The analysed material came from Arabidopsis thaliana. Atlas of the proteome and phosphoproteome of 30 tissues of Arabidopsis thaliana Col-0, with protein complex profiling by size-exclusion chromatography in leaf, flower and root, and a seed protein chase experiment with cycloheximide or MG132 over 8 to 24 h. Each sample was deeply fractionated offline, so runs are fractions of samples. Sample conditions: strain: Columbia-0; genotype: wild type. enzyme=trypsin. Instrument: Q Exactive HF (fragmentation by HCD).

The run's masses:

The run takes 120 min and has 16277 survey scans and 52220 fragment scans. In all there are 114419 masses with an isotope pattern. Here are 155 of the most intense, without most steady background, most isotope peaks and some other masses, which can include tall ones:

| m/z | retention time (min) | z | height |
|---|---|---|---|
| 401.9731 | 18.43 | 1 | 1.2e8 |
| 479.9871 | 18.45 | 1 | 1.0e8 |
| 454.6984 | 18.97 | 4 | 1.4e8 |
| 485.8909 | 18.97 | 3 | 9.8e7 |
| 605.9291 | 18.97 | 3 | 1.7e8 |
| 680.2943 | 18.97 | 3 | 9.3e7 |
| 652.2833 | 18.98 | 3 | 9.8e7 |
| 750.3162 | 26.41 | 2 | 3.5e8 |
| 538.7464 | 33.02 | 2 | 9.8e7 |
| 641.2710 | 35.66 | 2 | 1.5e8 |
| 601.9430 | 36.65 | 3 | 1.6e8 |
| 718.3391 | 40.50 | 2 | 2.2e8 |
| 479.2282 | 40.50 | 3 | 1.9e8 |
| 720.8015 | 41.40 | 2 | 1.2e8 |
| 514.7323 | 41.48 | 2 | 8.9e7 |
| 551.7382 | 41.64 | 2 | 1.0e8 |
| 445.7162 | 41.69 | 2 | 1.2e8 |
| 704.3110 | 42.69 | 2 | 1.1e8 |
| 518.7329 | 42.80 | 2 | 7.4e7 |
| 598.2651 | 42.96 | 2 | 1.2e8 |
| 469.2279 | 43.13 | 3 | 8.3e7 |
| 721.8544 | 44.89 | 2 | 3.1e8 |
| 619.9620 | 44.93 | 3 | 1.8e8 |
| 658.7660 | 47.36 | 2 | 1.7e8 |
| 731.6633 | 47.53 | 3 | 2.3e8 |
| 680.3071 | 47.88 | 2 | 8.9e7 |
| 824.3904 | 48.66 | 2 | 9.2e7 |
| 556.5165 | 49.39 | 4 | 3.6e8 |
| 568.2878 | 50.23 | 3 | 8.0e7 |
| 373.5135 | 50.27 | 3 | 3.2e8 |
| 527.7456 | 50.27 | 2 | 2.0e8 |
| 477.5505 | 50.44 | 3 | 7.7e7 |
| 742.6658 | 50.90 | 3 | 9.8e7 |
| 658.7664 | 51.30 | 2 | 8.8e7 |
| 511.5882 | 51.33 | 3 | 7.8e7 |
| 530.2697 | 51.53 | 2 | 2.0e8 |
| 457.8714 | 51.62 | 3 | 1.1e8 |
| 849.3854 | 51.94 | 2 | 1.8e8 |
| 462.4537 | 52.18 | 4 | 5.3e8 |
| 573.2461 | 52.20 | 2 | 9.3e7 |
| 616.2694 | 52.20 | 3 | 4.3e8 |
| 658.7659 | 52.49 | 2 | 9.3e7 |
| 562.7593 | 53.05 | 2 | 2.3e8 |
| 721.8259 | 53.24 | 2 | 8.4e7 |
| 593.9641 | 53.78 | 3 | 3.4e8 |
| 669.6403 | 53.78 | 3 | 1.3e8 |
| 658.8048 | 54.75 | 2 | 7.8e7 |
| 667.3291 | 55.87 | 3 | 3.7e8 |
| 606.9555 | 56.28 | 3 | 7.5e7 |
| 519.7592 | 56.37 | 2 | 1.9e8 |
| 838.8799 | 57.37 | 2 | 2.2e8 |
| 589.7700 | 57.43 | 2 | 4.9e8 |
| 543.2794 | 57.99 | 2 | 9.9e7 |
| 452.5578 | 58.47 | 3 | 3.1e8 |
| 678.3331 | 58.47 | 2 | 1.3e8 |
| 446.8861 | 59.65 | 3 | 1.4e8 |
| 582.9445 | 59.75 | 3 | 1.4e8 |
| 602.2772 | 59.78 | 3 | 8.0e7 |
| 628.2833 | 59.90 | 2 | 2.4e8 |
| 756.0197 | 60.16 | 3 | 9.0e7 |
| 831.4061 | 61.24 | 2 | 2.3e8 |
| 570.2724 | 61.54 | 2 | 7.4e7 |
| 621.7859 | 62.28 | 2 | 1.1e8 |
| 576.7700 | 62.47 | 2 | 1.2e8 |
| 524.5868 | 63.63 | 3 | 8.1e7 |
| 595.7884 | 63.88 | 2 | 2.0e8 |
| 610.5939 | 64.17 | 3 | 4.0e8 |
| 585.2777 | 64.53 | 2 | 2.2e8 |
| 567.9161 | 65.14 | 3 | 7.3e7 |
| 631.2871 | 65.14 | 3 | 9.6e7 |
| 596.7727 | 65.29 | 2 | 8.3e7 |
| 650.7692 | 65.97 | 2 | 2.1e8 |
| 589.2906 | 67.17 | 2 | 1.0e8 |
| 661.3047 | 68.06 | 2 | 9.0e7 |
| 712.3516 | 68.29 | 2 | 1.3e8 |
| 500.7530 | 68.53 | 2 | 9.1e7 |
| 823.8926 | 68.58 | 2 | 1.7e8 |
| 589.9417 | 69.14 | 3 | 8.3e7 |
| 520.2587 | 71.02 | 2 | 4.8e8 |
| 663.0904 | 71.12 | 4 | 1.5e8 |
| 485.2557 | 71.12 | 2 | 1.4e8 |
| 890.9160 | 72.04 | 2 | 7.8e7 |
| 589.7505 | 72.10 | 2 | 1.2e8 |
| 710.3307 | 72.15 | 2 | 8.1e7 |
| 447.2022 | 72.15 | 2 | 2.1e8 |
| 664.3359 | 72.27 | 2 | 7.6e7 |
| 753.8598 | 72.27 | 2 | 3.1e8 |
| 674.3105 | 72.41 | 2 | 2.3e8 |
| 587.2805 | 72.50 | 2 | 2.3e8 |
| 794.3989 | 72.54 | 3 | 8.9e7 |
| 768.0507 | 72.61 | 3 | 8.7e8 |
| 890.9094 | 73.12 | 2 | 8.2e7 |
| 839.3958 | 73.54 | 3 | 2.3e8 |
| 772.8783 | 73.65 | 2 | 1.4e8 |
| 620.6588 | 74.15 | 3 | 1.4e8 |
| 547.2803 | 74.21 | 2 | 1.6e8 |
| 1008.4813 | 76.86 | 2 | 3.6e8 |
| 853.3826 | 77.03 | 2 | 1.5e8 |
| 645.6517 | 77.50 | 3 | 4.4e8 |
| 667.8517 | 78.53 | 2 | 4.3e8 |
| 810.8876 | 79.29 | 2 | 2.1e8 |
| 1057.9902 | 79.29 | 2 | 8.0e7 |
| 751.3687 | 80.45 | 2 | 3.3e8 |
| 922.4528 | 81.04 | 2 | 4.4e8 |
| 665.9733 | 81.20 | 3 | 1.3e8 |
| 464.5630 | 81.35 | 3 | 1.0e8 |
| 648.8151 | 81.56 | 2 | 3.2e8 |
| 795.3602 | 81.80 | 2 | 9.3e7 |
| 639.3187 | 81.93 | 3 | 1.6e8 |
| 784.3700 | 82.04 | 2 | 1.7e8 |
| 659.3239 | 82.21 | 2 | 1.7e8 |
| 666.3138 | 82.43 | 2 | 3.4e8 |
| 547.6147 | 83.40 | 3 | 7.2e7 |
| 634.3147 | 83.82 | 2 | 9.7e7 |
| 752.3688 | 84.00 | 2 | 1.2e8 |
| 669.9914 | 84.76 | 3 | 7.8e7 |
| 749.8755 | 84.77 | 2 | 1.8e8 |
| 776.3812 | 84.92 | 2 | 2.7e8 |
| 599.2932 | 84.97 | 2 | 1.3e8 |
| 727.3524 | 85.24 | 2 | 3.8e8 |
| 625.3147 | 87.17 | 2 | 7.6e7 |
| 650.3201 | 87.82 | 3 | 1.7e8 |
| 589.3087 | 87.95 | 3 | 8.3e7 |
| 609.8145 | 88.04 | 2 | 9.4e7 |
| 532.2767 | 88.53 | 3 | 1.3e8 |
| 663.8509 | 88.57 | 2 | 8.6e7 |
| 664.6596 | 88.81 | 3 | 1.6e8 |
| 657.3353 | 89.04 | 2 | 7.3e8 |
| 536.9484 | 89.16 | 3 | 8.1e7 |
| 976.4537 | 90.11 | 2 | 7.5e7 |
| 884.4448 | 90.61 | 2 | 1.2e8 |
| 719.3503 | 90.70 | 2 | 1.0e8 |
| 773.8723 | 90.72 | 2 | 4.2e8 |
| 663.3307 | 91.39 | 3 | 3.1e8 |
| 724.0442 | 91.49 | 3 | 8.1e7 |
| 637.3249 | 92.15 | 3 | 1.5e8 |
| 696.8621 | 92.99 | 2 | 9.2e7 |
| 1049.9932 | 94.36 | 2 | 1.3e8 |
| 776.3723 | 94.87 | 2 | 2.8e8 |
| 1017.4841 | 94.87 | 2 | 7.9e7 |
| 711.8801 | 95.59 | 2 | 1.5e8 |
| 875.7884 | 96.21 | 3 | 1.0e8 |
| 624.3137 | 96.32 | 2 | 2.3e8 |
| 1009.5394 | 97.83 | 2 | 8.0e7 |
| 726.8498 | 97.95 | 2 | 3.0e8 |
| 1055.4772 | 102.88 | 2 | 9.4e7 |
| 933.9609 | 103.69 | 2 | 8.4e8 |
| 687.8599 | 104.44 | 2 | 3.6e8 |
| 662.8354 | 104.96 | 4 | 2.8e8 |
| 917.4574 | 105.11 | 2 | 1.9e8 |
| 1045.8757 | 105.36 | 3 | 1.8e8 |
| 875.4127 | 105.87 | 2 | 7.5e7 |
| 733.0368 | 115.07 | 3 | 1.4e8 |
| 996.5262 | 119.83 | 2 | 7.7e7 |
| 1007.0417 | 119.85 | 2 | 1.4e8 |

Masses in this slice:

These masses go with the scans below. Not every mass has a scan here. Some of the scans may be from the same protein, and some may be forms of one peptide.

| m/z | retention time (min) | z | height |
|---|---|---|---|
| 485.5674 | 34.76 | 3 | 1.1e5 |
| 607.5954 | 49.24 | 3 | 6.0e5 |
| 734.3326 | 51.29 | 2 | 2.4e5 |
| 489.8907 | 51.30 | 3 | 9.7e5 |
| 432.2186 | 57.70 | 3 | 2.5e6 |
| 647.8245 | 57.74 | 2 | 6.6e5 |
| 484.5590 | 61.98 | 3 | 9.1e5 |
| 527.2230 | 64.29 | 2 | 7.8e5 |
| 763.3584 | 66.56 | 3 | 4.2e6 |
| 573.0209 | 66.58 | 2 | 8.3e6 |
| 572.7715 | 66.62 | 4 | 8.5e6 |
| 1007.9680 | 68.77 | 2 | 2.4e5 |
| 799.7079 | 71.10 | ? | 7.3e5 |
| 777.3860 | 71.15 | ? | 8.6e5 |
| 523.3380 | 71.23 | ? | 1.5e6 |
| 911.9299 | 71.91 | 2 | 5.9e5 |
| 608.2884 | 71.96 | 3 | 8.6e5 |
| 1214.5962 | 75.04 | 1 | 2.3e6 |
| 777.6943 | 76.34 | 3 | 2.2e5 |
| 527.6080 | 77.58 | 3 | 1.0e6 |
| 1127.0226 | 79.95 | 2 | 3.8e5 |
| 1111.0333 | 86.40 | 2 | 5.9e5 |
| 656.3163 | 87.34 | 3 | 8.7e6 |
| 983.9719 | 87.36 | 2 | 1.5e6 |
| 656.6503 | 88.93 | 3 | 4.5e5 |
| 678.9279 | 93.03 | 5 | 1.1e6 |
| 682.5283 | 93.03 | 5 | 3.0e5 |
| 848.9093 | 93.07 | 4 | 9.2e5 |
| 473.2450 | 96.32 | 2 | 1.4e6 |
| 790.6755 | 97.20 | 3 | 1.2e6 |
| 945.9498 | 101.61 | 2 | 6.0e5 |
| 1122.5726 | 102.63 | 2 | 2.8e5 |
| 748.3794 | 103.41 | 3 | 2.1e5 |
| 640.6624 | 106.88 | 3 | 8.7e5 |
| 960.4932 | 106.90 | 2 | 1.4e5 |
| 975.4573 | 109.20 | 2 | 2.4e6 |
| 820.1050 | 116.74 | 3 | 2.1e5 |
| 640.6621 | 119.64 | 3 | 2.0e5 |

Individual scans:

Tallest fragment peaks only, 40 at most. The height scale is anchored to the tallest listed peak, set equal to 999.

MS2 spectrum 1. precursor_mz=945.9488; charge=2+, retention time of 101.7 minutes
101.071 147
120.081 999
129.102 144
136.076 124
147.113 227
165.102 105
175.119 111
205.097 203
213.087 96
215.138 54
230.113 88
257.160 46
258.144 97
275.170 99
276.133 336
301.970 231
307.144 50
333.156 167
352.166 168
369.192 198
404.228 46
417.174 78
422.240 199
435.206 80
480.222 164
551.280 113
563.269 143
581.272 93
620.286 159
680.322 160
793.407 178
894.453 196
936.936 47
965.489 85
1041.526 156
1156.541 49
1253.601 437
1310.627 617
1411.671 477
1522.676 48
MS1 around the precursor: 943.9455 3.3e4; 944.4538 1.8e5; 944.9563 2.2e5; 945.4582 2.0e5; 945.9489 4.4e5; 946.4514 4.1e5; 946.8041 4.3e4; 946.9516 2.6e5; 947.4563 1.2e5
Match: FGFQTGPDFTLEEFQK
Confidence: near certain
Protein: Lysine-specific demethylase JMJ14 (JMJ14, Q8GUI6)
Ion assignments:
ion	m/z
Imm-Q	101.071
Imm-F	120.081
y1-H2O	129.102
y1	147.113
b2	205.097
int(PD)	213.087
int(TL)	215.138
int(QT)	230.113
y2-H2O	257.160
y2-NH3	258.144
y2	275.170
int(FQ)	276.133
int(GFQ)	333.156
b3	352.166
y3-H2O	404.228
int(GPDF)	417.174
y3	422.240
b4	480.222
y4	551.280
b5-H2O	563.269
b5	581.272
b6-H2O	620.286
y5	680.322
y6	793.407
y7	894.453
parent-H2O²⁺	936.936
y8	1041.526
y9	1156.541
y10	1253.601
y11	1310.627
y12	1411.671

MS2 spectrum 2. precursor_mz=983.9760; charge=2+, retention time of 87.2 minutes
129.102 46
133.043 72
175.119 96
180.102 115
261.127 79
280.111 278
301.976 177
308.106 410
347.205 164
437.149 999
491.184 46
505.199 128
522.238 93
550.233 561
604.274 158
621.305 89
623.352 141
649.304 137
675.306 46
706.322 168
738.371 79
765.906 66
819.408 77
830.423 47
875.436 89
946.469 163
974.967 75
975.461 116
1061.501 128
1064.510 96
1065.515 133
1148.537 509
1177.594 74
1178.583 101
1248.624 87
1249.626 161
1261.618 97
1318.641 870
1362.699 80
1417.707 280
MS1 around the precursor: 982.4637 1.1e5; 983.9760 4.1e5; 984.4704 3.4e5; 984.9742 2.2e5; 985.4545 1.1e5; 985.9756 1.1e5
Match: C(cam)FELVGISDAHDYLATR
Confidence: likely
Close rivals: C(cam)FELVGISDAHDYIATR [long shot]
I/L variants: identical fragment masses.
Protein: Myosin-9 (XI-C, F4HXP9) (or a close relative)
Ion assignments for the first candidate:
ion	m/z
a1	133.043
y1	175.119
a2	280.111
b2	308.106
y3	347.205
b3	437.149
a4	522.238
b4	550.233
a5	621.305
y5	623.352
b5	649.304
b6	706.322
y6	738.371
y14²⁺	765.906
b7	819.408
y15²⁺	830.423
y7	875.436
y8	946.469
parent-H2O²⁺	974.967
parent-NH3²⁺	975.461
y9	1061.501
y10	1148.537
y11	1261.618
y12	1318.641
y13	1417.707

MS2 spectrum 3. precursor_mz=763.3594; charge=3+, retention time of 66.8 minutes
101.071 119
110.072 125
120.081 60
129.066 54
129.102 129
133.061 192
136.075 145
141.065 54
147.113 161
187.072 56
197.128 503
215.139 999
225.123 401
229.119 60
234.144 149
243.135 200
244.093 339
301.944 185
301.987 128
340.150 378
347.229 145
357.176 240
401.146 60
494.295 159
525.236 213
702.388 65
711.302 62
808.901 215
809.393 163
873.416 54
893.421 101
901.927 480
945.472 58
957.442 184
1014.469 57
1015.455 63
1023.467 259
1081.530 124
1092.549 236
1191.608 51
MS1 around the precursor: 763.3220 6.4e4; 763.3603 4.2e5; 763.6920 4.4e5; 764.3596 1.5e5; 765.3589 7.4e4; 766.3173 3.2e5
Match: ELDQGESNSHVFQDAHFLSK
Confidence: near certain
Protein: Glutamine--fructose-6-phosphate aminotransferase [isomerizing] 1 (GFAT1, Q9LIP9)
Ion assignments:
ion	m/z
Imm-Q	101.071
Imm-H	110.072
Imm-F	120.081
y1-H2O	129.102
y1	147.113
int(GE)	187.072
a2	215.139
b2-H2O	225.123
int(LD)	229.119
y2	234.144
b2	243.135
int(DQ)	244.093
b3-H2O	340.150
y3	347.229
int(LDQ)	357.176
y4	494.295
b5-H2O	525.236
y6	702.388
y14²⁺	808.901
y15²⁺	873.416
y16-NH3²⁺	893.421
y16²⁺	901.927
y8	945.472
y17-NH3²⁺	957.442
y18-H2O²⁺	1014.469
y18²⁺	1023.467
y9	1092.549
y10	1191.608

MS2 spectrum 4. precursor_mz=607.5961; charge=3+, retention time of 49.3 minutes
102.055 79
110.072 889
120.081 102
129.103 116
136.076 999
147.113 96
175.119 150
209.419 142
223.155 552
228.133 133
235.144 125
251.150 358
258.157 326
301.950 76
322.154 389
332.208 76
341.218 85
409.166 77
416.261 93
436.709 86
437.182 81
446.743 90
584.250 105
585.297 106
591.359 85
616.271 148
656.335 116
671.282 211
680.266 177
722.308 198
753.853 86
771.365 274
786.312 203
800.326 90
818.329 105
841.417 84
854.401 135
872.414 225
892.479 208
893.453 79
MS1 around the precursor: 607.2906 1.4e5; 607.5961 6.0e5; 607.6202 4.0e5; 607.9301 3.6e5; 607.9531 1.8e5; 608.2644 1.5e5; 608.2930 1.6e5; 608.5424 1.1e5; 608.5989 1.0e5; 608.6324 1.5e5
Match: VREEAADTYDSFDM(ox)R
Confidence: near certain
Protein: DEAD-box ATP-dependent RNA helicase 21 (RH21, P93008)
Ion assignments:
ion	m/z
Imm-E	102.055
b2-NH3²⁺	120.081
Imm-Y	136.076
y1	175.119
y2-CH4SO	258.157
y2	322.154
b8²⁺	436.709
y3	437.182
y4	584.250
b5	585.297
b6	656.335
y5	671.282
y6-CH4SO	722.308
b7	771.365
y6	786.312
b8-H2O	854.401
b8	872.414

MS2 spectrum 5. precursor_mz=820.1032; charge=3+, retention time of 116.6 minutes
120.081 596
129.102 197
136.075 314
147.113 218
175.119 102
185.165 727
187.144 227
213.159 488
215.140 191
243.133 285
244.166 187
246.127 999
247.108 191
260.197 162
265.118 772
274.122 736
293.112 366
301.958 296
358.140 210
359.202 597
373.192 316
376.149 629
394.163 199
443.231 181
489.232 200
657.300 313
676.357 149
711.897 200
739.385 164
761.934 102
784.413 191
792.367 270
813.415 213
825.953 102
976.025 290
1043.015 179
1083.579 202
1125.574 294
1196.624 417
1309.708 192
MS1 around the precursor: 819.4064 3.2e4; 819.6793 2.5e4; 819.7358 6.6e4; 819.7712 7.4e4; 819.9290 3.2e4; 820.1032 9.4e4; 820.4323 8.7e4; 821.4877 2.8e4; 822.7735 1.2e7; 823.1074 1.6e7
Match: EYTLSNVEVLLAAQLHAESELK with an M+1 precursor
Confidence: near certain
Protein: NPL4-like protein 1 (At3g63000, Q9LYC2)
Ion assignments:
ion	m/z
y1-H2O	129.102
Imm-Y	136.075
y1	147.113
y2	260.197
a2	265.118
b2	293.112
b3-H2O	376.149
b3	394.163
b4-H2O	489.232
y6	676.357
y13²⁺	711.897
y7	813.415
y15²⁺	825.953
y18²⁺	976.025
y10	1125.574
y11	1196.624
y12	1309.708

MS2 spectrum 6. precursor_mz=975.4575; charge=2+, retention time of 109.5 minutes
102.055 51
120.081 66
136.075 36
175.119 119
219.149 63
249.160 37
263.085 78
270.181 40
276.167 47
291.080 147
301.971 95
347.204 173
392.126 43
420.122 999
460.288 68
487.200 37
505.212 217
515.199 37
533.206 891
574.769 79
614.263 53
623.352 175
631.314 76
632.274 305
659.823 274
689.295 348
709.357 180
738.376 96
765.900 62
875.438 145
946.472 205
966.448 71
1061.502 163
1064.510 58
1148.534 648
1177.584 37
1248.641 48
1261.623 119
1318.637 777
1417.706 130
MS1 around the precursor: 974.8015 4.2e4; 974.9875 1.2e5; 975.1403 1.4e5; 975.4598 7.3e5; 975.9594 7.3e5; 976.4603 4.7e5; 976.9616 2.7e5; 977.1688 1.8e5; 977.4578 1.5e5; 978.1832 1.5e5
Match: C(pyrocam)FELVGISDAHDYLATR
Confidence: long shot
Close rivals: C(pyrocam)FELVGISDAHDYIATR [long shot]
I/L variants: identical fragment masses.
Protein: Myosin-9 (XI-C, F4HXP9) (or a close relative), if the peptide is right
Ion assignments for the first candidate:
ion	m/z
Imm-E	102.055
Imm-F	120.081
Imm-Y	136.075
y1	175.119
a2	263.085
int(LVG)	270.181
y2	276.167
b2	291.080
y3	347.204
a3	392.126
b3	420.122
y4	460.288
a4	505.212
b4-H2O	515.199
b4	533.206
y10²⁺	574.769
b5-H2O	614.263
y5	623.352
y11²⁺	631.314
b5	632.274
y12²⁺	659.823
b6	689.295
y13²⁺	709.357
y6	738.376
y14²⁺	765.900
y7	875.438
y8	946.472
parent-H2O²⁺	966.448
y9	1061.502
y10	1148.534
y11	1261.623
y12	1318.637
y13	1417.706

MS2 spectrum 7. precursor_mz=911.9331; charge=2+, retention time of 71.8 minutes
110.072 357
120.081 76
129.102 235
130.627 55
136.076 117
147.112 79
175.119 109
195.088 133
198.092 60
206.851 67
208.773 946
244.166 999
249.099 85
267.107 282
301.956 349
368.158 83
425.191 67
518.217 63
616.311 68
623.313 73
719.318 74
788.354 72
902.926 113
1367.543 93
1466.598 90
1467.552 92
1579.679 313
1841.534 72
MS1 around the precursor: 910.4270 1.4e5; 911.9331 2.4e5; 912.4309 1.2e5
Match: HGFTFESDTDTEVIPK
Confidence: very likely
Protein: Glutamine--fructose-6-phosphate aminotransferase [isomerizing] 1 (GFAT1, Q9LIP9)
Ion assignments:
ion	m/z
Imm-H	110.072
Imm-F	120.081
y1-H2O	129.102
y1	147.112
b2	195.088
y2	244.166
b4-H2O	425.191
b6	719.318
parent-H2O²⁺	902.926
b12	1367.543
b13	1466.598
b14	1579.679

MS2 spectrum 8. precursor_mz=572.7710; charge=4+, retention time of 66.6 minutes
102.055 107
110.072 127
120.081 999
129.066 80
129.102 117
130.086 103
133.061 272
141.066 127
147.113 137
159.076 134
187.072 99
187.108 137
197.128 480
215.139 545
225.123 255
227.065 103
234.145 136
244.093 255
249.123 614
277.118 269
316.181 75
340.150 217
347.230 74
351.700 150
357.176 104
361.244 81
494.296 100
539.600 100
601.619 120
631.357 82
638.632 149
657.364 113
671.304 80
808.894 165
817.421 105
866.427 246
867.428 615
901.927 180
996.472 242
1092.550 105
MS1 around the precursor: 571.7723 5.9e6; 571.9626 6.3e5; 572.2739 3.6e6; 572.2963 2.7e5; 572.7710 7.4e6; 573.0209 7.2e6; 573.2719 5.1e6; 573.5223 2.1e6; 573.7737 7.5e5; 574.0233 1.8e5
The same neutral mass as scan 3, at another charge and at about the same time. Recurring here: that scan's y1, y2, y3, y4, y9, y14²⁺ and y16²⁺.
Match: ELDQGESNSHVFQDAHFLSK
Confidence: near certain
Protein: Glutamine--fructose-6-phosphate aminotransferase [isomerizing] 1 (GFAT1, Q9LIP9)
Ion assignments:
ion	m/z
a1	102.055
Imm-H	110.072
Imm-F	120.081
y1-H2O	129.102
y1-NH3	130.086
y1	147.113
int(GE-CO)	159.076
int(GE)	187.072
a2	215.139
b2-H2O	225.123
y2	234.145
int(DQ)	244.093
y5²⁺	316.181
b3-H2O	340.150
y3	347.230
y6²⁺	351.700
int(LDQ)	357.176
y4	494.296
y14³⁺	539.600
y16³⁺	601.619
y5	631.357
y14²⁺	808.894
y7	817.421
y16²⁺	901.927
y9	1092.550

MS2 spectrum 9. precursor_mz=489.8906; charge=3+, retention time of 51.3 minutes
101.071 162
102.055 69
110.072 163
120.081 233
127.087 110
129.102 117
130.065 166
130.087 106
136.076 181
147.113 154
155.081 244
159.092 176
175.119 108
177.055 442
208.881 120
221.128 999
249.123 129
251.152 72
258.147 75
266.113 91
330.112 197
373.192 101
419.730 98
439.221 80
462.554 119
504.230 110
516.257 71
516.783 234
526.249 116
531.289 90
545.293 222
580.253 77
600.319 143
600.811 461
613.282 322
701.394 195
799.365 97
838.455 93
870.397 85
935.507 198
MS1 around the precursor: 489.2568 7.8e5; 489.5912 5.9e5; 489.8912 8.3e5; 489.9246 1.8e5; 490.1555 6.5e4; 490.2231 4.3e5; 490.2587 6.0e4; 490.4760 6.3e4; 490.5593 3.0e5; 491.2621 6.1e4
Match: EAM(ox)IHAWSSYEK
Confidence: near certain
Protein: Mannosyl-oligosaccharide 1,2-alpha-mannosidase MNS1 (MNS1, Q9C512)
Ion assignments:
ion	m/z
a1	102.055
Imm-H	110.072
y1-H2O	129.102
y1-NH3	130.087
Imm-Y	136.076
y1	147.113
Imm-W	159.092
y2-H2O	258.147
b3-H2O	330.112
y3	439.221
y8²⁺	504.230
y4	526.249
b5-H2O	580.253
y5	613.282
y6	799.365
y7	870.397
Probably co-isolated: TFQGPPHGIQVER (3+), giving y1 175.119, b2 249.123, y4 531.289, y6 701.394, y7 838.455, y8 935.507

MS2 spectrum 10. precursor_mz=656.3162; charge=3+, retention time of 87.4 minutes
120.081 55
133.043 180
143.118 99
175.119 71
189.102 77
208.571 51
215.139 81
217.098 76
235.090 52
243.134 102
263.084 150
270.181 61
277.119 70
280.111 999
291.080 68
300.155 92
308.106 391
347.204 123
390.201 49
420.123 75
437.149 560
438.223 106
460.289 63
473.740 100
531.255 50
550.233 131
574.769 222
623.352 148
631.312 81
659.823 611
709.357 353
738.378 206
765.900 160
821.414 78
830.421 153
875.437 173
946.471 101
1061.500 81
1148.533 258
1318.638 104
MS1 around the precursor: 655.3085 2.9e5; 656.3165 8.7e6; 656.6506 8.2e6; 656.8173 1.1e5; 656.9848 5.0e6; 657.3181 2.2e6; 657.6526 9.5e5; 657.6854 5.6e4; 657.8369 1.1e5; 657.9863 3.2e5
Match: C(cam)FELVGISDAHDYLATR
Confidence: likely
Close rivals: C(cam)FELVGISDAHDYIATR [long shot]
I/L variants: identical fragment masses.
Protein: Myosin-9 (XI-C, F4HXP9) (or a close relative)
Ion assignments for the first candidate:
ion	m/z
Imm-F	120.081
a1	133.043
y1	175.119
int(EL-CO)	215.139
int(EL)	243.134
int(LVG)	270.181
int(FE)	277.119
a2	280.111
b2	308.106
y3	347.204
int(FEL)	390.201
b3	437.149
y7²⁺	438.223
y4	460.289
y8²⁺	473.740
y9²⁺	531.255
b4	550.233
y10²⁺	574.769
y5	623.352
y11²⁺	631.312
y12²⁺	659.823
y13²⁺	709.357
y6	738.378
y14²⁺	765.900
y15-H2O²⁺	821.414
y15²⁺	830.421
y7	875.437
y8	946.471
y9	1061.500
y10	1148.533
y12	1318.638

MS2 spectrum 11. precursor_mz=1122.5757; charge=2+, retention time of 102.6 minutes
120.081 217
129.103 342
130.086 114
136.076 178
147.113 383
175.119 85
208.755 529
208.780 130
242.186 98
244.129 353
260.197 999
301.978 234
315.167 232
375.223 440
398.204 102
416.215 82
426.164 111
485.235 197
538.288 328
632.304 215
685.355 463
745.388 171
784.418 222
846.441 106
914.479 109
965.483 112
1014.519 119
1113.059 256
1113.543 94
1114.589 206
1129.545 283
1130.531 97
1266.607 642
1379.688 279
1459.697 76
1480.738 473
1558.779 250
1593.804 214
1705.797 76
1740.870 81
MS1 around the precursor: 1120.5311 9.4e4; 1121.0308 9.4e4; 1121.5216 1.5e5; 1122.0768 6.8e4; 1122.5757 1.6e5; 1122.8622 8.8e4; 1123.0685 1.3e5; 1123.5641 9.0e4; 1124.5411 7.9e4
Match: SGVATSFLTLHDTEVFYDLK with an M+1 precursor
Confidence: very likely
Protein: DEAD-box ATP-dependent RNA helicase 21 (RH21, P93008)
Ion assignments:
ion	m/z
Imm-F	120.081
y1-H2O	129.103
y1-NH3	130.086
Imm-Y	136.076
y1	147.113
y2-H2O	242.186
b3	244.129
y2	260.197
b4	315.167
y3	375.223
b5-H2O	398.204
b5	416.215
int(FYD)	426.164
b6-H2O	485.235
y4	538.288
b7-H2O	632.304
y5	685.355
b8-H2O	745.388
y6	784.418
b9-H2O	846.441
y8	1014.519
parent-H2O²⁺	1113.059
parent-NH3²⁺	1113.543
b11	1114.589
y9	1129.545
y10	1266.607
y11	1379.688
b14	1459.697
y12	1480.738
b15	1558.779
y13	1593.804
y14	1740.870

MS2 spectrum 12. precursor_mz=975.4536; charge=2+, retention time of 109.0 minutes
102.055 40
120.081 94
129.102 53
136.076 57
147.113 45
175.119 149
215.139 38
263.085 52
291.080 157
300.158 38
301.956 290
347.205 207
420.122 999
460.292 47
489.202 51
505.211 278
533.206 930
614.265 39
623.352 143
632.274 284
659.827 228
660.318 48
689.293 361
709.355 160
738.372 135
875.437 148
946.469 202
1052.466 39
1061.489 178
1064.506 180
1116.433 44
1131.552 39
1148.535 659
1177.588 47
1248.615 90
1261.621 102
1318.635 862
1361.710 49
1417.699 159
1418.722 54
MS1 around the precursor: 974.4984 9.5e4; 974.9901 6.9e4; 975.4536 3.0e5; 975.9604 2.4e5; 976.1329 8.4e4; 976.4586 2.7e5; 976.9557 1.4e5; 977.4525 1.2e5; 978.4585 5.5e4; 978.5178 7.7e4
Match: C(pyrocam)FELVGISDAHDYLATR
Confidence: long shot
Close rivals: C(pyrocam)FELVGISDAHDYIATR [long shot]
I/L variants: identical fragment masses.
Protein: Myosin-9 (XI-C, F4HXP9) (or a close relative), if the peptide is right
Ion assignments for the first candidate:
ion	m/z
Imm-E	102.055
Imm-F	120.081
Imm-Y	136.076
y1	175.119
a2	263.085
b2	291.080
y3	347.205
b3	420.122
y4	460.292
a4	505.211
b4	533.206
b5-H2O	614.265
y5	623.352
b5	632.274
y12²⁺	659.827
b6	689.293
y13²⁺	709.355
y6	738.372
y7	875.437
y8	946.469
y9	1061.489
y10	1148.535
y11	1261.621
y12	1318.635
y13	1417.699

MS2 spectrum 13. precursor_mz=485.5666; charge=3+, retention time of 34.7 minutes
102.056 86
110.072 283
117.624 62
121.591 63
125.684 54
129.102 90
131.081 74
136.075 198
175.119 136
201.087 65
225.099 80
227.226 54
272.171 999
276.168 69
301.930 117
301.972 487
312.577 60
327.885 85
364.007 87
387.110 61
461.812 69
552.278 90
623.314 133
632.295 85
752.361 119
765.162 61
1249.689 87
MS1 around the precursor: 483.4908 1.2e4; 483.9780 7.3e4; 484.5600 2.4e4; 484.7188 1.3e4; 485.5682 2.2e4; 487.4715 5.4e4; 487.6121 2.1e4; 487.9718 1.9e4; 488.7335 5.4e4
Match: HAETLAEASASDPR
Confidence: very likely
Protein: Uncharacterized protein AT4g32680 (F4D11.120, O65533)
Ion assignments:
ion	m/z
Imm-E	102.056
Imm-H	110.072
y1	175.119
int(AE)	201.087
y2	272.171
b5	552.278
b6	623.314
y6	632.295
b7	752.361

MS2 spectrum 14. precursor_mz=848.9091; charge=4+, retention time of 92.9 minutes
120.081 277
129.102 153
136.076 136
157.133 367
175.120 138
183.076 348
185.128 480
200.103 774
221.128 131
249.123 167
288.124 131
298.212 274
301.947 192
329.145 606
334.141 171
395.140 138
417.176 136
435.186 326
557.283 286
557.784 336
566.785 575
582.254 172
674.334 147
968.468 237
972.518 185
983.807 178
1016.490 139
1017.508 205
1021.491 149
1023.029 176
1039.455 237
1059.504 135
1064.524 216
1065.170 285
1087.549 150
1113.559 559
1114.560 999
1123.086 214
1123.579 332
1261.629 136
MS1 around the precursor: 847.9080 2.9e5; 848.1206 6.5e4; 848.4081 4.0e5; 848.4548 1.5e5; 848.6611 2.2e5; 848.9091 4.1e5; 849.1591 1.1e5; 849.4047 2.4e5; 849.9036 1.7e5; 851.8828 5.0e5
Match: AQEIAFTSHQDNISDAAMLENVDHIIHQSR with an M+2 precursor
Confidence: toss-up
Close rivals: AQEIAFTSHQDN(deam)ISDAAMLENVDHIIHQSR with an M+1 precursor [long shot]
The extra dalton could be deamidation or an isotope peak.
Protein: Uncharacterized protein AT4g32680 (F4D11.120, O65533), if the peptide is right
Ion assignments for the first candidate:
ion	m/z
Imm-F	120.081
y1	175.120
b2-NH3	183.076
b2	200.103
b3	329.145
y11²⁺	674.334
y17²⁺	968.468
y26³⁺	983.807
y18-NH3²⁺	1016.490
y27³⁺	1021.491
y28³⁺	1064.524
y9-NH3	1087.549

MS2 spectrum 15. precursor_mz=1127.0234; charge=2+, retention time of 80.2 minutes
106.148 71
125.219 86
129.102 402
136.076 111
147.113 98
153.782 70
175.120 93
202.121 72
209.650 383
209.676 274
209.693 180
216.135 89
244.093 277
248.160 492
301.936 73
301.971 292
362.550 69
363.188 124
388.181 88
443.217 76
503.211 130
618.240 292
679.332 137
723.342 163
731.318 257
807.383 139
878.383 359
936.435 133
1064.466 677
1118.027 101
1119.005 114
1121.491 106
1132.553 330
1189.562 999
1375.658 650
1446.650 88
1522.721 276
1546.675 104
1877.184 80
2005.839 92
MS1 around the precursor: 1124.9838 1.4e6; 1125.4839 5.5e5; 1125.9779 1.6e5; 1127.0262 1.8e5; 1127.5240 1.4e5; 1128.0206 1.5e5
Match: SKGDDDLFWGPVEQSTQDTK
Confidence: near certain
Protein: Protein ESSENTIAL FOR POTEXVIRUS ACCUMULATION 1 (EXA1, Q9FMM3)
Ion assignments:
ion	m/z
y1-H2O	129.102
y1	147.113
b2	216.135
int(QD)	244.093
y2	248.160
y3	363.188
b4	388.181
b5	503.211
b6	618.240
y6	679.332
b7	731.318
y7	807.383
b8	878.383
y8	936.435
b9	1064.466
parent-H2O²⁺	1118.027
b10	1121.491
y10	1132.553
y11	1189.562
y12	1375.658
b13	1446.650
y13	1522.721
b18	2005.839

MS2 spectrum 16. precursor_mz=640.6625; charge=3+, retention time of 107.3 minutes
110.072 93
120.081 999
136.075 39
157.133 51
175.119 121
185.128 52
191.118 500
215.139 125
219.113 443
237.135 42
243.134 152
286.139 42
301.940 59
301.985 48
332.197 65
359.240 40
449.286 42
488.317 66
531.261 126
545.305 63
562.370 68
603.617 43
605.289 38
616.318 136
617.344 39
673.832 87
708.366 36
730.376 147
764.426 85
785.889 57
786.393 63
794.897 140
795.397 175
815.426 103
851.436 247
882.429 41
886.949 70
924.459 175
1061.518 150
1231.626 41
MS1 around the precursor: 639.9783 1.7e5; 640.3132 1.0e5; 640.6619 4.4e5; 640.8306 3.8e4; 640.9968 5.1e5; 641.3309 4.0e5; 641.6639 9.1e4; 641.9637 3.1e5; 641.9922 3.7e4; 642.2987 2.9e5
Match: FALELDGLHC(cam)FETIVR
Confidence: near certain
Protein: Avr9/Cf-9 rapidly elicited protein (A0MDW3)
Ion assignments:
ion	m/z
Imm-H	110.072
Imm-F	120.081
int(AL-CO)	157.133
y1	175.119
int(AL)	185.128
a2	191.118
int(TI)	215.139
b2	219.113
int(LE)	243.134
int(LDG)	286.139
b3	332.197
y4	488.317
y8²⁺	531.261
y10²⁺	616.318
y11²⁺	673.832
y12²⁺	730.376
y6	764.426
y13-H2O²⁺	785.889
y13-H2O²⁺ 13C	786.393
y13²⁺	794.897
y13²⁺ 13C	795.397
y14²⁺	851.436
y15²⁺	886.949
y7	924.459
y8	1061.518
y10	1231.626

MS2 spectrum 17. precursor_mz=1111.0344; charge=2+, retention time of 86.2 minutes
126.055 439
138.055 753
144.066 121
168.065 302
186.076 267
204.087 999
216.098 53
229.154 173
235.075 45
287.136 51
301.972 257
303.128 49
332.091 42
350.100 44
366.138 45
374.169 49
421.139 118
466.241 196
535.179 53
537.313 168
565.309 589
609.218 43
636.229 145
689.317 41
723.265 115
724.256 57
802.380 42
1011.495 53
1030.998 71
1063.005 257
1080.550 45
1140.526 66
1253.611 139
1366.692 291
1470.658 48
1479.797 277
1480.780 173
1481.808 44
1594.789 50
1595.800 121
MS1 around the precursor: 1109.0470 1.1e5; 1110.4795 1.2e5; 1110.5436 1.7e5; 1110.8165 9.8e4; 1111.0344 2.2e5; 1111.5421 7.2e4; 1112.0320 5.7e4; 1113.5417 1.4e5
Match: LQSHVPEGYELLIDSM(ox)ANTS with an M+1 precursor
Confidence: very likely
Protein: NPL4-like protein 1 (At3g63000, Q9LYC2)
Ion assignments:
ion	m/z
int(ANT)	287.136
y3-H2O	303.128
int(DSM(ox)-H2O)	332.091
int(DSM(ox))	350.100
y4-H2O	374.169
int(DSM(ox)A)	421.139
b4	466.241
a5	537.313
b5	565.309
y6-NH3	609.218
int(PEGYEL)	689.317
y7-H2O	723.265
y7-NH3	724.256
b9	1011.495
b10	1140.526
b11	1253.611
b12	1366.692
b13	1479.797
b14	1594.789
b14 13C	1595.800

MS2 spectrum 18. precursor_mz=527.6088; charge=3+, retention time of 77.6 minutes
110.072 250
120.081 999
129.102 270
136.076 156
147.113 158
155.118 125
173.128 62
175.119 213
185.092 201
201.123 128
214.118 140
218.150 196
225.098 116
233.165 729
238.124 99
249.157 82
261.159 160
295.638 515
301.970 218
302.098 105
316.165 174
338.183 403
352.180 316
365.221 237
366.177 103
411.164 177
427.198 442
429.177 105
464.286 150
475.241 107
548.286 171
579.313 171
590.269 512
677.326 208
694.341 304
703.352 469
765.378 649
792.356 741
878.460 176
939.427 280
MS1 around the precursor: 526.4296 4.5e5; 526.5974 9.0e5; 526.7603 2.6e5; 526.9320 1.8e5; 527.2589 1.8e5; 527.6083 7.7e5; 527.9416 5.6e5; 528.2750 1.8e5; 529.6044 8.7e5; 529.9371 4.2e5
Match: SHLHDLLADDVFAK
Confidence: near certain
Protein: Protein ESSENTIAL FOR POTEXVIRUS ACCUMULATION 1 (EXA1, Q9FMM3)
Ion assignments:
ion	m/z
Imm-H	110.072
Imm-F	120.081
y1-H2O	129.102
y1	147.113
y2-NH3	201.123
y2	218.150
b2	225.098
b4²⁺	238.124
b5²⁺	295.638
int(ADD)	302.098
b3	338.183
b6²⁺	352.180
y3	365.221
int(LHD)	366.177
y4	464.286
b4	475.241
y5	579.313
b5	590.269
y6	694.341
b6	703.352
y7	765.378
y8	878.460
Probably co-isolated: LFDEMLER (2+), giving y1 175.119, b2 261.159, y4 548.286, y5 677.326, y6 792.356, y7 939.427

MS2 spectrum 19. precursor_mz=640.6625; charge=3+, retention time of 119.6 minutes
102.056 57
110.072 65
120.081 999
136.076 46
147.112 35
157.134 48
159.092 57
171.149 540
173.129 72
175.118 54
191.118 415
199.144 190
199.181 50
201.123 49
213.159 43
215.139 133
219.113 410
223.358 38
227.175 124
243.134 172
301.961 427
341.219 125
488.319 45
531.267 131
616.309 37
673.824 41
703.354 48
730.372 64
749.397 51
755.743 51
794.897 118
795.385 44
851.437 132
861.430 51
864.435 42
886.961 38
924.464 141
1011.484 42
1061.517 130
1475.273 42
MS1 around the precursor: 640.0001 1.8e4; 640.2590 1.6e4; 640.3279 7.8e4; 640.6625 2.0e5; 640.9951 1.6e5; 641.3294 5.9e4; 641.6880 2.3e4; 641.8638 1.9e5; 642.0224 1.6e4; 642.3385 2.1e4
Same precursor as scan 16, but 12 min later. Shared peaks include that scan's y8, y8²⁺, y10²⁺, y11²⁺, y12²⁺, y13²⁺, y14²⁺ and y15²⁺.
Match: FALELDGLHC(cam)FETIVR
Confidence: near certain
Protein: Avr9/Cf-9 rapidly elicited protein (A0MDW3)
Ion assignments:
ion	m/z
Imm-E	102.056
Imm-H	110.072
Imm-F	120.081
y1	175.118
a2	191.118
int(IV)	213.159
int(TI)	215.139
b2	219.113
int(LE)	243.134
y4	488.319
y8²⁺	531.267
y10²⁺	616.309
y11²⁺	673.824
y12²⁺	730.372
y13²⁺	794.897
y14²⁺	851.437
b15-H2O²⁺	864.435
y15²⁺	886.961
y7	924.464
y8	1061.517

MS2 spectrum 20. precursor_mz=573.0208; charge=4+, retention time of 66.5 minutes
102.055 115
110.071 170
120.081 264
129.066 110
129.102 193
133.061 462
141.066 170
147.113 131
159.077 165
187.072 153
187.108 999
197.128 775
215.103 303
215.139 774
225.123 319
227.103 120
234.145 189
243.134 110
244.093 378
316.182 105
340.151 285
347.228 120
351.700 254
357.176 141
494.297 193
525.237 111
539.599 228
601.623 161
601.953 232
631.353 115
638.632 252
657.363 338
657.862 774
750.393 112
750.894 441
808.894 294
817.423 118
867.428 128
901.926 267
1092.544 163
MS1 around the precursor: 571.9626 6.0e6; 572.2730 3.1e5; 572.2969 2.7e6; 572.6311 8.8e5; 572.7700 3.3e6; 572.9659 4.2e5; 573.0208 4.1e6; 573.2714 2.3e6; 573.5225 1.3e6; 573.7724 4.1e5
Match: ELDQGESNSHVFQDAHFLSK with an M+1 precursor
Confidence: near certain
Protein: Glutamine--fructose-6-phosphate aminotransferase [isomerizing] 1 (GFAT1, Q9LIP9)
Ion assignments:
ion	m/z
a1	102.055
Imm-H	110.071
Imm-F	120.081
y1-H2O	129.102
y1	147.113
int(GE-CO)	159.077
int(GE)	187.072
a2	215.139
b2-H2O	225.123
y2	234.145
b2	243.134
int(DQ)	244.093
y5²⁺	316.182
b3-H2O	340.151
y3	347.228
y6²⁺	351.700
int(LDQ)	357.176
y4	494.297
y14³⁺	539.599
y16³⁺	601.623
y16³⁺ 13C	601.953
y5	631.353
y14²⁺	808.894
y7	817.423
y16²⁺	901.926
y9	1092.544

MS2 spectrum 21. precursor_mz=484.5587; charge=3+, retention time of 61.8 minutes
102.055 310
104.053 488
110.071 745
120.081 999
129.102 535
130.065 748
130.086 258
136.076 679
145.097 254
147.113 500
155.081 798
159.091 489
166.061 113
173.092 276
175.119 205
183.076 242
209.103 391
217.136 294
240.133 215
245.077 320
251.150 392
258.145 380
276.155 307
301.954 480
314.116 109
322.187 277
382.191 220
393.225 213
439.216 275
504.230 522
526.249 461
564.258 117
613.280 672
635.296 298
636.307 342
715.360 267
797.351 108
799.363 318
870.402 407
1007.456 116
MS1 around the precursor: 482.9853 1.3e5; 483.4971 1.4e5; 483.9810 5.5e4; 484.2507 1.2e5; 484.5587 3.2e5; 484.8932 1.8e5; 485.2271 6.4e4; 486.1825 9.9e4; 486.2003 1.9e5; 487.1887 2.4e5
Relative to scan 9, the neutral mass is about 16.00 Da lighter. Recurring here: that scan's y1, y3, y4, y5, y6, y7 and y8²⁺.
Match: EAMIHAWSSYEK
Confidence: near certain
Protein: Mannosyl-oligosaccharide 1,2-alpha-mannosidase MNS1 (MNS1, Q9C512)
Ion assignments:
ion	m/z
a1	102.055
Imm-M	104.053
Imm-H	110.071
y1-H2O	129.102
y1-NH3	130.086
Imm-Y	136.076
y1	147.113
Imm-W	159.091
a2	173.092
b2-H2O	183.076
int(HA)	209.103
int(IH)	251.150
y2-H2O	258.145
y2	276.155
b3-H2O	314.116
int(IHA)	322.187
int(MIH)	382.191
y3	439.216
y8²⁺	504.230
y4	526.249
b5-H2O	564.258
y5	613.280
b6-H2O	635.296
y6	799.363
y7	870.402
y8	1007.456

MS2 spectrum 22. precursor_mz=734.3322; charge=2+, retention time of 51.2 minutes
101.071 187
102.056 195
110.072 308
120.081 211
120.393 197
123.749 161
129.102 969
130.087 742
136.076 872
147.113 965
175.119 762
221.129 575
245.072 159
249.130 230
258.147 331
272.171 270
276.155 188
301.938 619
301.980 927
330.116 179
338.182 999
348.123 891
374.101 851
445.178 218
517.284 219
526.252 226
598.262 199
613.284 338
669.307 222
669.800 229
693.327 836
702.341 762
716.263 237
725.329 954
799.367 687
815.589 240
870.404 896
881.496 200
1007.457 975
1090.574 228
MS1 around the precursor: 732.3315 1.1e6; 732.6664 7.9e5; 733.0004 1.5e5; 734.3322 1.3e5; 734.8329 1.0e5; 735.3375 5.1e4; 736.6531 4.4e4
The same neutral mass as scan 9, at another charge and at about the same time. The peaks in common include scan 9's y1, y4, y5, y6 and y7.
Match: EAM(ox)IHAWSSYEK
Confidence: near certain
Protein: Mannosyl-oligosaccharide 1,2-alpha-mannosidase MNS1 (MNS1, Q9C512)
Ion assignments:
ion	m/z
a1	102.056
Imm-H	110.072
y1-H2O	129.102
y1-NH3	130.087
Imm-Y	136.076
y1	147.113
y2-H2O	258.147
y2	276.155
b3-H2O	330.116
b3	348.123
y4	526.252
b5	598.262
y5	613.284
b6	669.307
y11²⁺	669.800
parent-H2O²⁺	725.329
y6	799.367
y7	870.404
y8	1007.457

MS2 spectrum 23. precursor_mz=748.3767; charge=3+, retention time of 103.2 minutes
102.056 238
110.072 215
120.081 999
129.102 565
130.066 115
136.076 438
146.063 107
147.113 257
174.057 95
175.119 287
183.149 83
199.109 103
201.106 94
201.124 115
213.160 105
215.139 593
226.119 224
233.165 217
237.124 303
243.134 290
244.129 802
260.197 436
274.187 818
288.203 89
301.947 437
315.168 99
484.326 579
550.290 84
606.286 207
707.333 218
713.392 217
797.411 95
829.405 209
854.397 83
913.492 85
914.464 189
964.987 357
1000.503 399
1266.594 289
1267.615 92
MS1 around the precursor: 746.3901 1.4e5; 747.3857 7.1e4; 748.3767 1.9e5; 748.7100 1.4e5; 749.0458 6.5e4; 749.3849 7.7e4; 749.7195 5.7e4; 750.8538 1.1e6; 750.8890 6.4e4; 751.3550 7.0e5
Match: SGVATSFLTLHDTEVFYDLK
Confidence: very likely
Protein: DEAD-box ATP-dependent RNA helicase 21 (RH21, P93008)
Ion assignments:
ion	m/z
Imm-E	102.056
Imm-H	110.072
Imm-F	120.081
y1-H2O	129.102
Imm-Y	136.076
y1	147.113
int(LT)	215.139
b3-H2O	226.119
b3	244.129
y2	260.197
b4	315.168
y13²⁺	797.411
y15²⁺	914.464
y16²⁺	964.987
y17²⁺	1000.503
y10	1266.594

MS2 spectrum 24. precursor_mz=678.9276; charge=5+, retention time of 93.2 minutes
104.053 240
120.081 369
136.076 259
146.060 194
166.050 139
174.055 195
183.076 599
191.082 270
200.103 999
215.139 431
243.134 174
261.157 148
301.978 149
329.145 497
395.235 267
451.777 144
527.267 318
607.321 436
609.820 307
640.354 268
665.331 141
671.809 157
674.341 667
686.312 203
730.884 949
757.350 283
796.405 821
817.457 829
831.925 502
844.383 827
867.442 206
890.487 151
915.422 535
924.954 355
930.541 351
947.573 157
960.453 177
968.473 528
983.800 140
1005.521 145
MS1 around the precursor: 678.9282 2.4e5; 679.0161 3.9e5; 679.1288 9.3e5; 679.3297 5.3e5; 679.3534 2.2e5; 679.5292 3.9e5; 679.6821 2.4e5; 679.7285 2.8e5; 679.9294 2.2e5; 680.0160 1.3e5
Match: AQEIAFTSHQDNISDAAMLENVDHIIHQSR
Confidence: near certain
Protein: Uncharacterized protein AT4g32680 (F4D11.120, O65533)
Ion assignments:
ion	m/z
Imm-M	104.053
Imm-F	120.081
b2-NH3	183.076
b2	200.103
int(EI-CO)	215.139
int(EI)	243.134
b3	329.145
y4	527.267
y10²⁺	609.820
y5	640.354
y11-H2O²⁺	665.331
b12²⁺	671.809
y11²⁺	674.341
y12²⁺	730.884
y13²⁺	796.405
y14²⁺	831.925
y15²⁺	867.442
y7	890.487
y16²⁺	924.954
y17²⁺	968.473
y26³⁺	983.800
y8	1005.521

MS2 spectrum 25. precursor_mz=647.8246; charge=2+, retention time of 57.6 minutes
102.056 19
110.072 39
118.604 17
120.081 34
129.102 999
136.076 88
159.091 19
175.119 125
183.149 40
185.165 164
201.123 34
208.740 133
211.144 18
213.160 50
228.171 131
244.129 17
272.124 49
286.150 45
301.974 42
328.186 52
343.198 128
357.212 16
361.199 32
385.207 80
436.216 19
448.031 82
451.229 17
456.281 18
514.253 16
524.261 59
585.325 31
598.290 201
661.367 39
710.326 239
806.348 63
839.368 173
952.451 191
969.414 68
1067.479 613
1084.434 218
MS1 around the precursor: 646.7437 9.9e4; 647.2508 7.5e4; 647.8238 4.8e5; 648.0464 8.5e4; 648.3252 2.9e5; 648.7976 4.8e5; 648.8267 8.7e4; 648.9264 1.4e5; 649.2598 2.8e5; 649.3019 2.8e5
Match: VKDLEGEYWR
Confidence: near certain
Protein: Lysine-specific demethylase JMJ14 (JMJ14, Q8GUI6)
Ion assignments:
ion	m/z
Imm-E	102.056
Imm-Y	136.076
Imm-W	159.091
y1	175.119
b2-NH3	211.144
b2	228.171
int(KD)	244.129
b3	343.198
int(KDL)	357.212
y2	361.199
b4	456.281
y3	524.261
b5	585.325
y9²⁺	598.290
y5	710.326
y6	839.368
y7	952.451
y8	1067.479
Probably co-isolated: VIDYC(cam)ELNDR (2+), giving b2 213.160, b3 328.186, y6 806.348, y7 969.414, y8 1084.434

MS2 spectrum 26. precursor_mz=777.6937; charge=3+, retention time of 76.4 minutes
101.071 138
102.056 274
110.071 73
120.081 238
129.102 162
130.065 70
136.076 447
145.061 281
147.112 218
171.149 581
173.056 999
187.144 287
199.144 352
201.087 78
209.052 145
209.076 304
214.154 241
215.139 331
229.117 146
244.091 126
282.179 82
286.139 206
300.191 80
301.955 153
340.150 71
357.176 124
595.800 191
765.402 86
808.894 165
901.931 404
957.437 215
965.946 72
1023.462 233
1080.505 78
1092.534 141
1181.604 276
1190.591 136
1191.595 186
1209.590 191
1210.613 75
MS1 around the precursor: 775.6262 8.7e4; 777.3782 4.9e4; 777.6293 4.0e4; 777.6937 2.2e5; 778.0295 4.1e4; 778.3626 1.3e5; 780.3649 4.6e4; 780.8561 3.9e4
Match: (carb)-ELDQGESNSHVFQDAHFLSK
Confidence: toss-up
Protein: Glutamine--fructose-6-phosphate aminotransferase [isomerizing] 1 (GFAT1, Q9LIP9), if the peptide is right
Ion assignments:
ion	m/z
Imm-Q	101.071
Imm-E	102.056
Imm-H	110.071
Imm-F	120.081
y1-H2O	129.102
a1	145.061
y1	147.112
b1	173.056
b2	286.139
int(LDQ)	357.176
y14²⁺	808.894
y16²⁺	901.931
y17-NH3²⁺	957.437
y17²⁺	965.946
y18²⁺	1023.462
y9	1092.534
y10	1191.595

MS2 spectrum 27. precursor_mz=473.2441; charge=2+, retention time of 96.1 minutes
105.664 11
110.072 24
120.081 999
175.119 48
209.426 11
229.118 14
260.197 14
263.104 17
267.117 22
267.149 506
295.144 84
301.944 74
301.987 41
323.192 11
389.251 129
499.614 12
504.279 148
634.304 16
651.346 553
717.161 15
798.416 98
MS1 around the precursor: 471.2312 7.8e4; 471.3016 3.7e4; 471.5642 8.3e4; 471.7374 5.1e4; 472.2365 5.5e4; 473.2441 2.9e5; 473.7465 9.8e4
Match: FFFDLTR
Confidence: near certain
Protein: Protein TRIGALACTOSYLDIACYLGLYCEROL 4, chloroplastic (TGD4, Q9M903)
Ion assignments:
ion	m/z
Imm-F	120.081
y1	175.119
int(DL)	229.118
int(FD)	263.104
a2	267.149
b2	295.144
y3	389.251
y4	504.279
y5	651.346
y6	798.416

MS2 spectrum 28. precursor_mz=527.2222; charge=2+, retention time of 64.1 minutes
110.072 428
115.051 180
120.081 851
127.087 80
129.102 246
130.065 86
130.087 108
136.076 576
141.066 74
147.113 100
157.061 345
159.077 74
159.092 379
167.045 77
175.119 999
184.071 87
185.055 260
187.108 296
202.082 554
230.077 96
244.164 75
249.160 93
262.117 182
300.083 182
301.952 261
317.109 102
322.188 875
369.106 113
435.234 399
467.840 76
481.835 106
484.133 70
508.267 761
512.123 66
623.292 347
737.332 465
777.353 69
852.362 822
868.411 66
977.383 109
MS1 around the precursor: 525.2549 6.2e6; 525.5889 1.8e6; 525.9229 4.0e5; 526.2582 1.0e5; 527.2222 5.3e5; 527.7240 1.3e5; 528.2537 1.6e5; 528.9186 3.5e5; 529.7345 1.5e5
Match: SNDNDWFR
Confidence: near certain
Protein: Ubiquitin-fold modifier-conjugating enzyme 1 (At1g27530, Q9SXC8)
Ion assignments:
ion	m/z
Imm-F	120.081
Imm-W	159.092
y1	175.119
b2-H2O	184.071
b2-NH3	185.055
b2	202.082
int(ND)	230.077
b3-NH3	300.083
b3	317.109
y2	322.188
y3	508.267
y4	623.292
y5	737.332
y6	852.362

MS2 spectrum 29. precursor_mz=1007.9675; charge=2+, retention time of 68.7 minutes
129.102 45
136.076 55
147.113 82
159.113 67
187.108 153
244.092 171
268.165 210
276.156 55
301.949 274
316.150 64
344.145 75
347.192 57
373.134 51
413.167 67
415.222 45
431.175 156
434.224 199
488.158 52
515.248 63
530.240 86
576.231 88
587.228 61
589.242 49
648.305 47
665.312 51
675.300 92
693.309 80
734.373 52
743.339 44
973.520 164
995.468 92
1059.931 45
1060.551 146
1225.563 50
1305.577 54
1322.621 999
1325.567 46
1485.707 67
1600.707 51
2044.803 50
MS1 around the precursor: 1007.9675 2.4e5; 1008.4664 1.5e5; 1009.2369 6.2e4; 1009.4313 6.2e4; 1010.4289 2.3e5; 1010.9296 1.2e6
Match: VSVEDYPTENFSNVSAEK
Confidence: near certain
Protein: Lysine-specific demethylase JMJ14 (JMJ14, Q8GUI6)
Ion assignments:
ion	m/z
y1-H2O	129.102
Imm-Y	136.076
y1	147.113
a2	159.113
b2	187.108
int(EN)	244.092
b3-H2O	268.165
y2	276.156
int(SVE)	316.150
int(VED)	344.145
y3	347.192
b4	415.222
int(SVED)	431.175
y4	434.224
b5	530.240
a6	665.312
b6-H2O	675.300
b6	693.309
y7	734.373
y13²⁺	743.339
y9	995.468
y11	1225.563
y12-NH3	1305.577
y12	1322.621
y13	1485.707
y14	1600.707

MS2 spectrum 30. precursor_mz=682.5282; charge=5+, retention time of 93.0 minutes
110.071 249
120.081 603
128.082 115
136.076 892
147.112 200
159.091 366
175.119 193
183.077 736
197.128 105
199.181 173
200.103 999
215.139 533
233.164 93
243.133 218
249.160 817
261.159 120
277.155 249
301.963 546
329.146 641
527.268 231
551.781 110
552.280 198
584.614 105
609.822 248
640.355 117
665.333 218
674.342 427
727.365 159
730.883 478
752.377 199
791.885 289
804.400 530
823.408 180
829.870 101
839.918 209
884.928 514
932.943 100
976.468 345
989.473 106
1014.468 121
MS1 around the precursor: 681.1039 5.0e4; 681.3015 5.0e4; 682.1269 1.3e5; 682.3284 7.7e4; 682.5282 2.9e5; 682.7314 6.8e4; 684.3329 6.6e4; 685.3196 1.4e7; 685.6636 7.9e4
Match: AQEIAFTSHQDNISDAAM(ox)LENVDHIIHQSR with an M+2 precursor
Confidence: likely
Close rivals: AQEIAFTSHQDN(deam)ISDAAM(ox)LENVDHIIHQSR with an M+1 precursor [long shot]
The extra dalton could be deamidation or an isotope peak.
Protein: Uncharacterized protein AT4g32680 (F4D11.120, O65533)
Ion assignments for the first candidate:
ion	m/z
Imm-H	110.071
Imm-F	120.081
y1	175.119
b2-NH3	183.077
b2	200.103
int(EI-CO)	215.139
int(EI)	243.133
b3	329.146
y4	527.268
y10²⁺	609.822
y5	640.355
y11-H2O²⁺	665.333
y11²⁺	674.342
y12²⁺	730.883
y13²⁺	804.400
y14²⁺	839.918
y17²⁺	976.468

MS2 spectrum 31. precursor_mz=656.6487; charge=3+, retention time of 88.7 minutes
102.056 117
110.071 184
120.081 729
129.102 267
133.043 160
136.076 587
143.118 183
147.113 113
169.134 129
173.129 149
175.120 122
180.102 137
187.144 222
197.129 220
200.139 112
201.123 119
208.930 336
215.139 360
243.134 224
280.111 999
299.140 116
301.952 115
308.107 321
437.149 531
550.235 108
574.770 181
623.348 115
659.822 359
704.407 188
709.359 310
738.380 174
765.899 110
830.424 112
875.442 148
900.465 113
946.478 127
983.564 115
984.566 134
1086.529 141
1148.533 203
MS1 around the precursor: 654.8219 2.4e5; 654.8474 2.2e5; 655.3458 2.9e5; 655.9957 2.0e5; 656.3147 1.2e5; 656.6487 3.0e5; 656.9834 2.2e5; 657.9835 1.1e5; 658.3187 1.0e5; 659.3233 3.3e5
Match: C(cam)FELVGISDAHDYLATR with an M+1 precursor
Confidence: toss-up
Close rivals: C(cam)FELVGISDAHDYIATR with an M+1 precursor [toss-up]
I/L variants: identical fragment masses.
Protein: Myosin-9 (XI-C, F4HXP9) (or a close relative)
Ion assignments for the first candidate:
ion	m/z
Imm-E	102.056
Imm-H	110.071
Imm-F	120.081
a1	133.043
Imm-Y	136.076
int(IS-CO)	173.129
y1	175.120
int(IS)	201.123
int(EL-CO)	215.139
int(EL)	243.134
a2	280.111
b2	308.107
b3	437.149
b4	550.235
y10²⁺	574.770
y5	623.348
y12²⁺	659.822
y13²⁺	709.359
y6	738.380
y14²⁺	765.899
y15²⁺	830.424
y7	875.442
y8	946.478
y10	1148.533

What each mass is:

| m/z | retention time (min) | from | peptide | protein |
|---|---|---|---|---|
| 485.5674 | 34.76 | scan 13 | HAETLAEASASDPR | F4D11.120 |
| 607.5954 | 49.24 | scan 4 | VREEAADTYDSFDM(ox)R | RH21 |
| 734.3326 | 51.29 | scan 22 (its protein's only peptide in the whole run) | EAM(ox)IHAWSSYEK | MNS1 (rests on one peptide) |
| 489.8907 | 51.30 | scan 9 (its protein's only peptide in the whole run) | EAM(ox)IHAWSSYEK | MNS1 (rests on one peptide) |
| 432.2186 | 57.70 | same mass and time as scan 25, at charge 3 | VKDLEGEYWR | JMJ14 |
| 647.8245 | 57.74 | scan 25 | VKDLEGEYWR | JMJ14 |
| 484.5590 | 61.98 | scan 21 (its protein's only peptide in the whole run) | EAMIHAWSSYEK | MNS1 (rests on one peptide) |
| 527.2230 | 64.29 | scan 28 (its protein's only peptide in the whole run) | SNDNDWFR | At1g27530 (rests on one peptide) |
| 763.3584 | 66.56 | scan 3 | ELDQGESNSHVFQDAHFLSK | GFAT1 |
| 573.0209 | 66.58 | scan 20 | ELDQGESNSHVFQDAHFLSK with an M+1 precursor | GFAT1 |
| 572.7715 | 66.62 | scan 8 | ELDQGESNSHVFQDAHFLSK | GFAT1 |
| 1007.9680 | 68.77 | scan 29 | VSVEDYPTENFSNVSAEK | JMJ14 |
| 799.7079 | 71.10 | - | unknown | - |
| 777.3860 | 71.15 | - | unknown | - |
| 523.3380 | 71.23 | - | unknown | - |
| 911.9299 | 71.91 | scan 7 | HGFTFESDTDTEVIPK | GFAT1 |
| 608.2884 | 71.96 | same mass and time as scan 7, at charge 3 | HGFTFESDTDTEVIPK | GFAT1 |
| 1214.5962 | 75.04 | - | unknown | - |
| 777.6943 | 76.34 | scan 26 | (carb)-ELDQGESNSHVFQDAHFLSK (only a guess) | GFAT1, if the peptide is right |
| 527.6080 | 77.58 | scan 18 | SHLHDLLADDVFAK | EXA1 |
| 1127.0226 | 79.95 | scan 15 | SKGDDDLFWGPVEQSTQDTK | EXA1 |
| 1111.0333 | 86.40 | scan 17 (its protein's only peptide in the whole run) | LQSHVPEGYELLIDSM(ox)ANTS with an M+1 precursor | At3g63000 (rests on one peptide) |
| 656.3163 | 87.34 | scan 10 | C(cam)FELVGISDAHDYLATR (I or L uncertain) | XI-C (or a close relative) |
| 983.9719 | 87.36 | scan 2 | C(cam)FELVGISDAHDYLATR (I or L uncertain) | XI-C (or a close relative) |
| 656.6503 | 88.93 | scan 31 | C(cam)FELVGISDAHDYLATR with an M+1 precursor (I or L uncertain) | XI-C (or a close relative) |
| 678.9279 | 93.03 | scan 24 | AQEIAFTSHQDNISDAAMLENVDHIIHQSR | F4D11.120 |
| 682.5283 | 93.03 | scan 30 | AQEIAFTSHQDNISDAAM(ox)LENVDHIIHQSR with an M+2 precursor (uncertain) | F4D11.120 |
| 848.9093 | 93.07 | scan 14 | AQEIAFTSHQDNISDAAMLENVDHIIHQSR with an M+2 precursor (only a guess) | F4D11.120, if the peptide is right |
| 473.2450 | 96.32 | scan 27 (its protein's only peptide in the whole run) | FFFDLTR | TGD4 (rests on one peptide) |
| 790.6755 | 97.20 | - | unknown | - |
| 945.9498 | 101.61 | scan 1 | FGFQTGPDFTLEEFQK | JMJ14 |
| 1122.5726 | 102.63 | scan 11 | SGVATSFLTLHDTEVFYDLK with an M+1 precursor | RH21 |
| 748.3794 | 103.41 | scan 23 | SGVATSFLTLHDTEVFYDLK | RH21 |
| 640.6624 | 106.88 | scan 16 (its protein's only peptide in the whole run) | FALELDGLHC(cam)FETIVR | Avr9/Cf-9 rapidly elicited protein (A0MDW3) (rests on one peptide) |
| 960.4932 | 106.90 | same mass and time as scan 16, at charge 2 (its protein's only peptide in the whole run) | FALELDGLHC(cam)FETIVR | Avr9/Cf-9 rapidly elicited protein (A0MDW3) (rests on one peptide) |
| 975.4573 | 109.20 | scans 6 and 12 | C(pyrocam)FELVGISDAHDYLATR (only a guess) | XI-C (or a close relative), if the peptide is right |
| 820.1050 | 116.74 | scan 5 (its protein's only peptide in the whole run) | EYTLSNVEVLLAAQLHAESELK with an M+1 precursor | At3g63000 (rests on one peptide) |
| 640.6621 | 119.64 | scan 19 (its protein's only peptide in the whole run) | FALELDGLHC(cam)FETIVR | Avr9/Cf-9 rapidly elicited protein (A0MDW3) (rests on one peptide) |

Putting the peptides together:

- Scans 1, 25 and 29: 3 peptides of Lysine-specific demethylase JMJ14 (JMJ14, Q8GUI6). These scans cover residues 169-184, 214-223 and 793-810 of its 954 residues.
- Scans 3, 7, 8 and 20: 2 peptides of Glutamine--fructose-6-phosphate aminotransferase [isomerizing] 1 (GFAT1, Q9LIP9). These scans cover residues 136-151 and 213-232 of its 677 residues. Scan 26 may belong here too.
- Scans 4, 11 and 23: 2 peptides of DEAD-box ATP-dependent RNA helicase 21 (RH21, P93008). These scans cover residues 260-274 and 673-692 of its 733 residues.
- Scans 5 and 17: 2 peptides of NPL4-like protein 1 (At3g63000, Q9LYC2). These scans cover residues 225-246 and 394-413 of its 413 residues.
- Scans 13, 24 and 30: 2 peptides of Uncharacterized protein AT4g32680 (F4D11.120, O65533). These scans cover residues 67-96 and 105-118 of its 338 residues. Scan 14 may belong here too.
- Scans 15 and 18: 2 peptides of Protein ESSENTIAL FOR POTEXVIRUS ACCUMULATION 1 (EXA1, Q9FMM3). These scans cover residues 1285-1298 and 1489-1508 of its 1714 residues.